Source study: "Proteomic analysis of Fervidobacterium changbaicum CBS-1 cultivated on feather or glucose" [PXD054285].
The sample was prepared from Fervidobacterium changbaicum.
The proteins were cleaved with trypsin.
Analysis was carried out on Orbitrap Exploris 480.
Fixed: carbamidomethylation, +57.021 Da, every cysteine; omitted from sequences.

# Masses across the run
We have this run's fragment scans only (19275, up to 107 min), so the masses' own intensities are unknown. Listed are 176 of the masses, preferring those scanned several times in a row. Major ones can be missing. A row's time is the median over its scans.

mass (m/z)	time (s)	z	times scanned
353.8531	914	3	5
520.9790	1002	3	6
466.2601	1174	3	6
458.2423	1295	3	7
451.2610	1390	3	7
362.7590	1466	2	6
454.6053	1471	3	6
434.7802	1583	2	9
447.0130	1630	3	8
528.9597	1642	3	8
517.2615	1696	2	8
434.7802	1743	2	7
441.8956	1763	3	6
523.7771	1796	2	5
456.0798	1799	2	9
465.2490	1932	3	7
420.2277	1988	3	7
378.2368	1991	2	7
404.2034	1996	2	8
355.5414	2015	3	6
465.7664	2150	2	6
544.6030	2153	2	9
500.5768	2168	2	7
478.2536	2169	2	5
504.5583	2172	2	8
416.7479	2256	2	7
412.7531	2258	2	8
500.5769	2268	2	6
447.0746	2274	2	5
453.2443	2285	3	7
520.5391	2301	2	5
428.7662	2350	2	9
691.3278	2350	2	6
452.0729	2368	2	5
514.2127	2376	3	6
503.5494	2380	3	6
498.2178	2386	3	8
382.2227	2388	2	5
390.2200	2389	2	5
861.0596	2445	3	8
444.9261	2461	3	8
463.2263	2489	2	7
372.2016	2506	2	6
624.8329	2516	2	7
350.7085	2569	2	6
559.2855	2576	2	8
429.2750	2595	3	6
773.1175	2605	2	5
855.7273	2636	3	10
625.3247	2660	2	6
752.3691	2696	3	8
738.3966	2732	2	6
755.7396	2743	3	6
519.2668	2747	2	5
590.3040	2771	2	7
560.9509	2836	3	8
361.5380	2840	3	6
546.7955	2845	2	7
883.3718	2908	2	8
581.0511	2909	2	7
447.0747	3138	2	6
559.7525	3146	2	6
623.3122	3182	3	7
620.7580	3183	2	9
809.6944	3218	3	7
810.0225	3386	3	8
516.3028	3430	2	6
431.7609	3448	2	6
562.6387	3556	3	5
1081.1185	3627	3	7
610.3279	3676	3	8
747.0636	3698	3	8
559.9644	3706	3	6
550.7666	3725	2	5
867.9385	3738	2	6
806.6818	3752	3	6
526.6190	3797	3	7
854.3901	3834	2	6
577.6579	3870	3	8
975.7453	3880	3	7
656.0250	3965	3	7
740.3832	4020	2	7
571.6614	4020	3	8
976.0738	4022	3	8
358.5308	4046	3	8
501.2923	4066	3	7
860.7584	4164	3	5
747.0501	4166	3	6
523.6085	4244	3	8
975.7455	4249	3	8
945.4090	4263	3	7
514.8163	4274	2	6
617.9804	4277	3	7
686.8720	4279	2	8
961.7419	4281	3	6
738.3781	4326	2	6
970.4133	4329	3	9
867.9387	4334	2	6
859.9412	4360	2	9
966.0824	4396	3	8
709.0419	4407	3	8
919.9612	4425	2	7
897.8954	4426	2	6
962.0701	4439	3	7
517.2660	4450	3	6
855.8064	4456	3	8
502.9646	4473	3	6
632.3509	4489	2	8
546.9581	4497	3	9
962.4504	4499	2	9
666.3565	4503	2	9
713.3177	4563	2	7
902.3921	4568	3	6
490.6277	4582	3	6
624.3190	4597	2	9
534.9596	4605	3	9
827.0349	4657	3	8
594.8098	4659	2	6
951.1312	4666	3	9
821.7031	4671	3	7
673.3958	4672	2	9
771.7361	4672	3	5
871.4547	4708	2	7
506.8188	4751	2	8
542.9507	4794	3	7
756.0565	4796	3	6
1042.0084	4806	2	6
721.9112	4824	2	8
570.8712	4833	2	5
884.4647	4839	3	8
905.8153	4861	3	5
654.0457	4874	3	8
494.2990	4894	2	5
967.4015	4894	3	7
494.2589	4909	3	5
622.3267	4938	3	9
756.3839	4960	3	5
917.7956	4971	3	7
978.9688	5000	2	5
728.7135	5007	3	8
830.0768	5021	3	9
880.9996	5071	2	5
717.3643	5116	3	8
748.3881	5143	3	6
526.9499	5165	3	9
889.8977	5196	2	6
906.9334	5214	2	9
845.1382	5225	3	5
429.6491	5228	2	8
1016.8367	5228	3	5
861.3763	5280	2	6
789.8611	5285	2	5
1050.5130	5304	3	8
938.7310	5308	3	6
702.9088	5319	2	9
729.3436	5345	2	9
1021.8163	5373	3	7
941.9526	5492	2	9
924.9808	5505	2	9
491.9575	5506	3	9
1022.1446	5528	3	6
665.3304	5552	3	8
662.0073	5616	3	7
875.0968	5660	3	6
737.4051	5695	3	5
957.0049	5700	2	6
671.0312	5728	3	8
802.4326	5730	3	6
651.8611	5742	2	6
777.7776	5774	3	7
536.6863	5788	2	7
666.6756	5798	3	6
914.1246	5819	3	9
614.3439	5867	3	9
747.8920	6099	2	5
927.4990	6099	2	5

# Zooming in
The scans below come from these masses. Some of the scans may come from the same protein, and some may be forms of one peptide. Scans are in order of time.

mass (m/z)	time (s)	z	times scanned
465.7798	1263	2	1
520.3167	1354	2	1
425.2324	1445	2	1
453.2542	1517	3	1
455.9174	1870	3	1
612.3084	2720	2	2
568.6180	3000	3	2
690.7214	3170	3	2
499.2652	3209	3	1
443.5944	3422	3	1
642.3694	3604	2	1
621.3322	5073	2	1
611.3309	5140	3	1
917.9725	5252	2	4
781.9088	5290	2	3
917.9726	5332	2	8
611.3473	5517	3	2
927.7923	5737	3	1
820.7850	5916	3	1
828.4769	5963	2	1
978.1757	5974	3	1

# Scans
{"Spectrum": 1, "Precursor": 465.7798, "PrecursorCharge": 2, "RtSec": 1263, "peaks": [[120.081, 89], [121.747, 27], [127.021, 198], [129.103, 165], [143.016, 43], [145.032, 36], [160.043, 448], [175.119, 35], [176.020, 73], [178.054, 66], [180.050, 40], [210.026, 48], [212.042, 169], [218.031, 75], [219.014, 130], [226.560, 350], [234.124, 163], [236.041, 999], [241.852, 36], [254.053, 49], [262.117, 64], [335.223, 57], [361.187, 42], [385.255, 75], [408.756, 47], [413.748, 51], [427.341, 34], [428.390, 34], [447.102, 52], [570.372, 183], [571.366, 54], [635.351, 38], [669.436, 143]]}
Call: NFVGKPIR 99%
Annotation: 570.372 y5, 234.124 a2, 669.436 y6, 120.081 immonium F, 385.255 y3, 262.117 b2, 335.223 y6++, 408.756 y7++, 361.187 b3, 175.119 y1

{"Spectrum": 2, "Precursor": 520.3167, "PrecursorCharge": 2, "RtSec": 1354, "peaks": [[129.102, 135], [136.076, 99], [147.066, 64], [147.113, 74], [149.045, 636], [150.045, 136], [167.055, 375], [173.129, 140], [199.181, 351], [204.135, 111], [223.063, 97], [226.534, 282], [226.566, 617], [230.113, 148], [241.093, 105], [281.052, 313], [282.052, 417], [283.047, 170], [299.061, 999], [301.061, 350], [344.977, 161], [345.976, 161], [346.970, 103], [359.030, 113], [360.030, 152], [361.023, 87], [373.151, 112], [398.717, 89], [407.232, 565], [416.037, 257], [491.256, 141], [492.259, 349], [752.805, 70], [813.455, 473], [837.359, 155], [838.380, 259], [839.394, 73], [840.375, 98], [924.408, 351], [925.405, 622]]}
Call: LIPLRNEGK 90%
From: DUF4382 domain-containing protein (CBS1_02025, A0ABX5QQ84)
Annotation: 407.232 y7++, 813.455 y7, 199.181 a2, 129.102 y1-H2O, 204.135 y2, 398.717 y7-NH3++, 147.113 y1

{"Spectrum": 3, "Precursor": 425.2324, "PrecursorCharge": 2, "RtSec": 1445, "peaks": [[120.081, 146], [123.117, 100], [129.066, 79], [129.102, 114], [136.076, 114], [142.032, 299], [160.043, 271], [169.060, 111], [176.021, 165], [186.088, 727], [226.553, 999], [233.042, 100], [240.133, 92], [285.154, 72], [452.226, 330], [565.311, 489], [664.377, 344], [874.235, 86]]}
Call: no confident match

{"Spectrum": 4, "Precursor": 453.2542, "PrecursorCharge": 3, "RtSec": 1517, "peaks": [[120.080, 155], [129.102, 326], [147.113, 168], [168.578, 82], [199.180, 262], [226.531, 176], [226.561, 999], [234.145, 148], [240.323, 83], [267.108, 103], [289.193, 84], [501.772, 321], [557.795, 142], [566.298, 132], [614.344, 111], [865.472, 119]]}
Call: LIEHGKFEGLSK 90%
Annotation: 129.102 y1-H2O, 501.772 y9++, 199.180 a2, 147.113 y1, 120.080 immonium F, 234.145 y2, 566.298 y10++, 865.472 y8

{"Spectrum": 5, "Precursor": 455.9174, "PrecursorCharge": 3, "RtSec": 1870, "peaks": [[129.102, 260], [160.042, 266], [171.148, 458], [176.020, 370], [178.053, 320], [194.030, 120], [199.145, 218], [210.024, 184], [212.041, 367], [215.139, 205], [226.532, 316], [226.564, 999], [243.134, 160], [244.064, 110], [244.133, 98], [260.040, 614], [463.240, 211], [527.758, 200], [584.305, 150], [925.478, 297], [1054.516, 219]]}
Call: VVIESTGKFTER 85%
Annotation: 171.148 a2, 925.478 y8, 1054.516 y9, 199.145 b2, 463.240 y8++, 527.758 y9++, 584.305 y10++

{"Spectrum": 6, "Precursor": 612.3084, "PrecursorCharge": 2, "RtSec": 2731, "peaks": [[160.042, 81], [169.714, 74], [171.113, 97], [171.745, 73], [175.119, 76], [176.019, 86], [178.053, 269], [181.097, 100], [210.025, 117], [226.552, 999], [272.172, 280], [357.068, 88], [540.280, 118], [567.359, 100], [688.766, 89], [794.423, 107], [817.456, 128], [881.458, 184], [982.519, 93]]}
Call: SGPTSYM[Oxidation]LVPR 99%
From: DUF4382 domain-containing protein (CBS1_02025, A0ABX5QQ84)
Annotation: 272.172 y2, 881.458 y7, 817.456 y7-CH4SO, 540.280 y9++, 794.423 y6, 567.359 y5-CH4SO, 175.119 y1

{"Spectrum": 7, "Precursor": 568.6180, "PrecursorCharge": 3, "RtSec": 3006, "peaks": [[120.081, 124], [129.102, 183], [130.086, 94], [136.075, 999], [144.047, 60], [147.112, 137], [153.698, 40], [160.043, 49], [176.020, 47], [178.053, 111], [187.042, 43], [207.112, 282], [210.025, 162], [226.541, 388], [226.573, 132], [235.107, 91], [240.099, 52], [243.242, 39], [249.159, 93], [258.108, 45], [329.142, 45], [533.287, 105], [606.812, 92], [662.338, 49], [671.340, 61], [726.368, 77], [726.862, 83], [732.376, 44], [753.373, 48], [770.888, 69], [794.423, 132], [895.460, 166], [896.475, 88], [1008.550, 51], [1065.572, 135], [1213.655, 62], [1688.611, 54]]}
Call: YAQEFGLTTNRFEK 99%
Annotation: 136.075 immonium Y, 207.112 a2, 129.102 y1-H2O, 895.460 y7, 147.112 y1, 1065.572 y9, 794.423 y6, 120.081 immonium F, 533.287 y9++, 130.086 y1-NH3, 235.107 b2, 726.862 y12-NH3++, 726.368 y12-H2O++, 770.888 y13++, 671.340 y11++, 240.099 int QE-H2O, 1008.550 y8, 662.338 y11-H2O++, 258.108 int QE, 329.142 int AQE

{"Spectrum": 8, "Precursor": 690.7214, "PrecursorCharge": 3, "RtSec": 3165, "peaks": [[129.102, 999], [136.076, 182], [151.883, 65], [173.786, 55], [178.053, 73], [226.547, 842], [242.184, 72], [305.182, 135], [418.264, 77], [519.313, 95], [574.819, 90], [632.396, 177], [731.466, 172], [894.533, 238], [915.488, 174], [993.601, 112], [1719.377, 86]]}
Call: IKGAAEKSEYVYVITISAK 90%
Annotation: 129.102 y1-H2O, 894.533 y8, 136.076 immonium Y, 632.396 y6, 731.466 y7, 305.182 y3, 993.601 y9, 519.313 y5, 418.264 y4, 242.184 b2

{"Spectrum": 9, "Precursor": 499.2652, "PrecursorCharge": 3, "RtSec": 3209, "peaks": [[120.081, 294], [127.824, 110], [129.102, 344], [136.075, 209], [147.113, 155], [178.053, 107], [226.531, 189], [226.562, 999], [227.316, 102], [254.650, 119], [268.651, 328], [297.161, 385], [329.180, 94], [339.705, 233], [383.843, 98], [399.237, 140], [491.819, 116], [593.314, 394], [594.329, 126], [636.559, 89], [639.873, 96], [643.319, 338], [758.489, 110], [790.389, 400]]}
Call: RIEHGIFGYTFR 90%
Annotation: 790.389 y6, 593.314 b5, 297.161 b5++, 643.319 y5, 268.651 b4++, 120.081 immonium F, 136.075 immonium Y, 399.237 b3

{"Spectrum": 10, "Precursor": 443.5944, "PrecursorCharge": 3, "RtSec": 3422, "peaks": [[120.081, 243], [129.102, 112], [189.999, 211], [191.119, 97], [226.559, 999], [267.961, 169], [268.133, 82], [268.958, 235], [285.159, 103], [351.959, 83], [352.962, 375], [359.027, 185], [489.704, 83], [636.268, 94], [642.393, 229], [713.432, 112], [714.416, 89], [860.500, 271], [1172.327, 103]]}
Call: AGNILFAPLREK 90%
Annotation: 860.500 y7, 120.081 immonium F, 642.393 y5, 713.432 y6, 129.102 y1-H2O

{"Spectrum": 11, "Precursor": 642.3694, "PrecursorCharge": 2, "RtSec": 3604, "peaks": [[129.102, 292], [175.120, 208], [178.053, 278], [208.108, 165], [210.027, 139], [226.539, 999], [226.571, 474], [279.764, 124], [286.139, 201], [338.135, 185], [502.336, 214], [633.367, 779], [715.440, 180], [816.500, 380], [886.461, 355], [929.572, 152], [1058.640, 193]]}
Call: QPELTNVIITR 99%
Annotation: 633.367 prec-H2O++, 816.500 y7, 502.336 y4, 175.120 y1, 1058.640 y9, 338.135 b3-NH3, 715.440 y6, 208.108 b2-H2O, 929.572 y8

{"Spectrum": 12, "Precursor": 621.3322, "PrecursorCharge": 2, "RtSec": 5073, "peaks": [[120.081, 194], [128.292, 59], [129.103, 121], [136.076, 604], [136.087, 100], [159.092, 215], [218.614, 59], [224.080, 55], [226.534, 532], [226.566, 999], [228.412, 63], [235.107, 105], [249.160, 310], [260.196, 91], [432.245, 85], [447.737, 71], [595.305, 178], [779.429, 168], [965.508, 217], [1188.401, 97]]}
Call: YLWAIYGDIK 99%
From: DUF4382 domain-containing protein (CBS1_02025, A0ABX5QQ84)
Annotation: 136.076 immonium Y, 249.160 a2, 965.508 y8, 159.092 immonium W, 595.305 y5, 779.429 y7, 129.103 y1-H2O, 260.196 y2, 432.245 y4

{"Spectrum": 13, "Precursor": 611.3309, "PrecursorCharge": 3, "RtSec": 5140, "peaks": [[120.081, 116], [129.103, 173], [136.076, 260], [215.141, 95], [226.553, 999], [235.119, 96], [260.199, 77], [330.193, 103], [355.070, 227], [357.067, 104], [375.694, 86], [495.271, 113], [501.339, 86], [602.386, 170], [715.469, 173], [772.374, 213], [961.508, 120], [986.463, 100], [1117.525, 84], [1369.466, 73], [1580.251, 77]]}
Call: HPIFYNVDMLTLQIK 99%
Annotation: 136.076 immonium Y, 772.374 b6, 129.103 y1-H2O, 715.469 y6, 602.386 y5, 120.081 immonium F, 495.271 b4, 330.193 b3-H2O, 986.463 b8, 235.119 b2, 215.141 int LT, 501.339 y4, 1117.525 b9, 260.199 y2

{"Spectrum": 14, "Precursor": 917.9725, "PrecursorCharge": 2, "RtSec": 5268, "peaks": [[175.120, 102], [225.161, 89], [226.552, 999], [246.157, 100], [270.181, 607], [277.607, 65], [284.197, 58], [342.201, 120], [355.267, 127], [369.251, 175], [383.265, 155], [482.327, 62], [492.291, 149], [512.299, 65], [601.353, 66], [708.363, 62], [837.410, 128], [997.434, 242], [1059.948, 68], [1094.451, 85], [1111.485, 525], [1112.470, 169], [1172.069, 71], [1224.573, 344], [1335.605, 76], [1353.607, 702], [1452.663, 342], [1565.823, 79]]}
Call: LGVLVELNCETDFVAR 99%
Annotation: 1353.607 y11, 270.181 b3, 1111.485 y9, 1224.573 y10, 1452.663 y12, 997.434 y8, 369.251 int GVLV, 383.265 b4, 492.291 y4, 837.410 y7, 355.267 a4, 342.201 int LVE, 175.120 y1, 246.157 y2, 1094.451 y9-NH3, 1335.605 y11-H2O, 708.363 y6, 482.327 b5

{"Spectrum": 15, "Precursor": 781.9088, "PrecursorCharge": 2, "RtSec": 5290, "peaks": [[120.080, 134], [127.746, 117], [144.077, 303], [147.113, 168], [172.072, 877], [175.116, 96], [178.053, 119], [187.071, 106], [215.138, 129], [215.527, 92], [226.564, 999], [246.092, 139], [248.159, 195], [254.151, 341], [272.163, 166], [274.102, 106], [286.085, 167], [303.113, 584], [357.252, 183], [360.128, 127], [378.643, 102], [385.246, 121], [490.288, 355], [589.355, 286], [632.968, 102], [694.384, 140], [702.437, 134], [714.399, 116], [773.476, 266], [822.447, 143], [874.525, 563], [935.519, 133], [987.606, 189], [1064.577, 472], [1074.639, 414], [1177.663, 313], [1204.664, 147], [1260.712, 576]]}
Call: NGMGESLTAIVELTK 99%
Annotation: 172.072 b2, 303.113 b3, 1260.712 y12, 874.525 y8, 1074.639 y10, 490.288 y4, 144.077 a2, 589.355 y5, 773.476 y7, 248.159 y2, 987.606 y9, 147.113 y1, 286.085 b3-NH3, 246.092 int GMG, 702.437 y6, 360.128 b4, 187.071 int GE, 274.102 int GES
Probably co-isolated: LTGIIEIQFGTTIR/2 at m/z 781.45, with 215.138 b2, 272.163 b3, 385.246 b4, 694.384 y6, 822.447 y7, 1064.577 y9, 1177.663 y10

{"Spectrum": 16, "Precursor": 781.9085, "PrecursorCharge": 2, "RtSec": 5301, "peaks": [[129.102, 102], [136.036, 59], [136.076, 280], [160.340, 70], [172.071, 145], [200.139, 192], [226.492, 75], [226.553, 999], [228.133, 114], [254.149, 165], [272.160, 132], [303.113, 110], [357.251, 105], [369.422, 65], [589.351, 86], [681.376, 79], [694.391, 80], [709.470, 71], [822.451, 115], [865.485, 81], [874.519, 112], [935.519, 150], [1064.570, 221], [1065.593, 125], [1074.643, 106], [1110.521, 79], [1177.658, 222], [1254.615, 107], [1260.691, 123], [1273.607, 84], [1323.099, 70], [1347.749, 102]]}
The same precursor as scan 15 and at about the same time. Recurring here: that scan's b2, b3, y5, y8, y10 and y12.
Call: NGMGESLTAIVELTK 90%
Annotation: 172.071 b2, 1260.691 y12, 874.519 y8, 303.113 b3, 1074.643 y10, 129.102 y1-H2O, 589.351 y5
Probably co-isolated: LTGIIEIQFGTTIR/2 at m/z 781.45, with 272.160 b3, 1064.570 y9, 1177.658 y10, 1347.749 y12

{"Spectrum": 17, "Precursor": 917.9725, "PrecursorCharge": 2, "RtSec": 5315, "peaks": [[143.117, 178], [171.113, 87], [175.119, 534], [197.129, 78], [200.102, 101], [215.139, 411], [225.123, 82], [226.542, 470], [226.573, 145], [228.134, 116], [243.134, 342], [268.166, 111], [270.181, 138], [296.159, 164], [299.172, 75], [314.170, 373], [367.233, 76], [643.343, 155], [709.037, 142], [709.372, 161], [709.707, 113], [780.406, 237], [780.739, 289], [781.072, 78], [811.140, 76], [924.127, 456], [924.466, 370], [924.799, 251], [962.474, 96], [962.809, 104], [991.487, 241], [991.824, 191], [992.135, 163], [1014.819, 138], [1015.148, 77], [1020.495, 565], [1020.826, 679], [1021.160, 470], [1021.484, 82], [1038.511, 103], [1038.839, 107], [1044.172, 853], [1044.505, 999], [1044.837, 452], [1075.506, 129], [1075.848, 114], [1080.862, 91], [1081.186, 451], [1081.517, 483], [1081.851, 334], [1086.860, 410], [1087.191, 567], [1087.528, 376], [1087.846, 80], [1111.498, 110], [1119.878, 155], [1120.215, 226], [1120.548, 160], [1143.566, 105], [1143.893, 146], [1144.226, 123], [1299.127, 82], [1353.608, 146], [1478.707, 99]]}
Same precursor as scan 14. The peaks in common include that scan's b3, y1 and y11.
Call: LGVLVELNCETDFVAR 90%
Annotation: 175.119 y1, 143.117 a2, 1353.608 y11, 270.181 b3, 171.113 b2

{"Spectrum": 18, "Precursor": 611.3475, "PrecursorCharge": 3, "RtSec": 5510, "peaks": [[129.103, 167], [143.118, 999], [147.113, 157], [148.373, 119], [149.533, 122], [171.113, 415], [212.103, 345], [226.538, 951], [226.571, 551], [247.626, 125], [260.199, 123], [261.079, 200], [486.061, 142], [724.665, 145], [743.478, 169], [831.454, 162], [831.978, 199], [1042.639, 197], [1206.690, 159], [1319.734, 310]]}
Call: AVASAINYDALIRDVLK 90%
Annotation: 143.118 a2, 171.113 b2, 1319.734 y11, 1042.639 y9, 743.478 y6, 129.103 y1-H2O, 831.454 y15++, 147.113 y1, 260.199 y2

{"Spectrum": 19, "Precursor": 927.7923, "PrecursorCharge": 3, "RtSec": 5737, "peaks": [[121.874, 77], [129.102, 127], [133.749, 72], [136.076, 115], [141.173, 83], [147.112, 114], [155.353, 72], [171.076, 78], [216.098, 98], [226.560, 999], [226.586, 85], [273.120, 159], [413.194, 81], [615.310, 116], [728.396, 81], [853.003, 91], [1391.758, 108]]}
Call: TNGVLIAQFKDDESSYGDILSFYAK 60%
Annotation: 273.120 b3, 129.102 y1-H2O, 615.310 y5, 136.076 immonium Y, 147.112 y1, 216.098 b2, 728.396 y6

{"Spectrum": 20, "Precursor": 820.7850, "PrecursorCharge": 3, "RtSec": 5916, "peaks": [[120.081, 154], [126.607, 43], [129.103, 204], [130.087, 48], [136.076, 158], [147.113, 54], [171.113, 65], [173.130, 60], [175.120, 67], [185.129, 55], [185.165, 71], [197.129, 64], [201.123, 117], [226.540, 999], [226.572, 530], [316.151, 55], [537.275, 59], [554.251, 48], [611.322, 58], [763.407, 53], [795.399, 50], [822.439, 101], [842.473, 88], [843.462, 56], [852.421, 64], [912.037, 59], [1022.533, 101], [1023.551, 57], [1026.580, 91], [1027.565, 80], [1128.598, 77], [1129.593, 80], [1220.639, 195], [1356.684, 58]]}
Call: GKIVEGIVTEITPTGLTVDFGWK 90%
Annotation: 129.103 y1-H2O, 1220.639 y11, 120.081 immonium F, 1022.533 y9, 1026.580 b10, 1129.593 y21-NH3++, 1027.565 b20-NH3++, 852.421 y7, 537.275 y4, 316.151 int TVD, 147.113 y1, 130.087 y1-NH3

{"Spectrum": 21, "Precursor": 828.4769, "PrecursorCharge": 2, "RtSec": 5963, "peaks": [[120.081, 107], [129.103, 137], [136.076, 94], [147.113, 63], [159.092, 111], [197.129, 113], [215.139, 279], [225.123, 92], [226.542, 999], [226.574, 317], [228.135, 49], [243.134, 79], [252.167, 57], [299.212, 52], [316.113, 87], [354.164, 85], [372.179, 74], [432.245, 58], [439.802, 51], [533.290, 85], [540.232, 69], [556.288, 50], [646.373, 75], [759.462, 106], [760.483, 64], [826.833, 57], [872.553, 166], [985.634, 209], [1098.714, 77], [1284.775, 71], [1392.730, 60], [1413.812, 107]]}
Call: EIEADILIILTGVEK 99%
Annotation: 215.139 a2, 985.634 y9, 872.553 y8, 129.103 y1-H2O, 1413.812 y13, 759.462 y7, 225.123 b2-H2O, 316.113 int EAD, 533.290 y5, 354.164 b3-H2O, 243.134 b2, 1098.714 y10, 646.373 y6, 372.179 b3, 1284.775 y12, 540.232 b5-H2O, 147.113 y1, 432.245 y4

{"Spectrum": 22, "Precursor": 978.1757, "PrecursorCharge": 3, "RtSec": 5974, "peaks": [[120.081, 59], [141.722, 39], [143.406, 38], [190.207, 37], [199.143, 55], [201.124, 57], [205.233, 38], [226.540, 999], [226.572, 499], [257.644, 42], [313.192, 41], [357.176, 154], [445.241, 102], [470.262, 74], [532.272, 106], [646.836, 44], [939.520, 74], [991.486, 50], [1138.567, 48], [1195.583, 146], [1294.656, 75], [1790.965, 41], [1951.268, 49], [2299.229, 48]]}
Call: DIQIIENIPSMSVVVVGFSWSVSPNSK 90%
Annotation: 357.176 b3, 1195.583 y11, 532.272 y5, 445.241 y4, 1294.656 y12, 939.520 b8, 470.262 b4, 120.081 immonium F, 201.124 a2, 991.486 y9, 1138.567 y10

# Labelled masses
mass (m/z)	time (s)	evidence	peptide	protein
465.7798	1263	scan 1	NFVGKPIR	-
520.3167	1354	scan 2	LIPLRNEGK	DUF4382 domain-containing protein (A0ABX5QQ84)
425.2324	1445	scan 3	unassigned	-
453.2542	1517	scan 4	LIEHGKFEGLSK	-
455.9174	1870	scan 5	VVIESTGKFTER	-
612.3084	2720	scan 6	SGPTSYM[Oxidation]LVPR	DUF4382 domain-containing protein (A0ABX5QQ84)
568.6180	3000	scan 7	YAQEFGLTTNRFEK	-
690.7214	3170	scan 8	IKGAAEKSEYVYVITISAK	-
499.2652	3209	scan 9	RIEHGIFGYTFR	-
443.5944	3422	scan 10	AGNILFAPLREK	-
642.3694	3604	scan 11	QPELTNVIITR	-
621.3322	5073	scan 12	YLWAIYGDIK	DUF4382 domain-containing protein (A0ABX5QQ84)
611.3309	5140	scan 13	HPIFYNVDMLTLQIK	-
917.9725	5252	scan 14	LGVLVELNCETDFVAR	-
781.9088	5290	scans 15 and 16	NGMGESLTAIVELTK	-
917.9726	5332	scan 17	LGVLVELNCETDFVAR	-
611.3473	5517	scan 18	AVASAINYDALIRDVLK	-
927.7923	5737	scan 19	TNGVLIAQFKDDESSYGDILSFYAK (uncertain)	-
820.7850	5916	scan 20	GKIVEGIVTEITPTGLTVDFGWK	-
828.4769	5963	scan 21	EIEADILIILTGVEK	-
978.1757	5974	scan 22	DIQIIENIPSMSVVVVGFSWSVSPNSK	-

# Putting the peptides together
- Scans 2, 6 and 12: 3 peptides of DUF4382 domain-containing protein (CBS1_02025, A0ABX5QQ84). These scans cover residues 189-199, 210-219 and 248-256 of its 313 residues.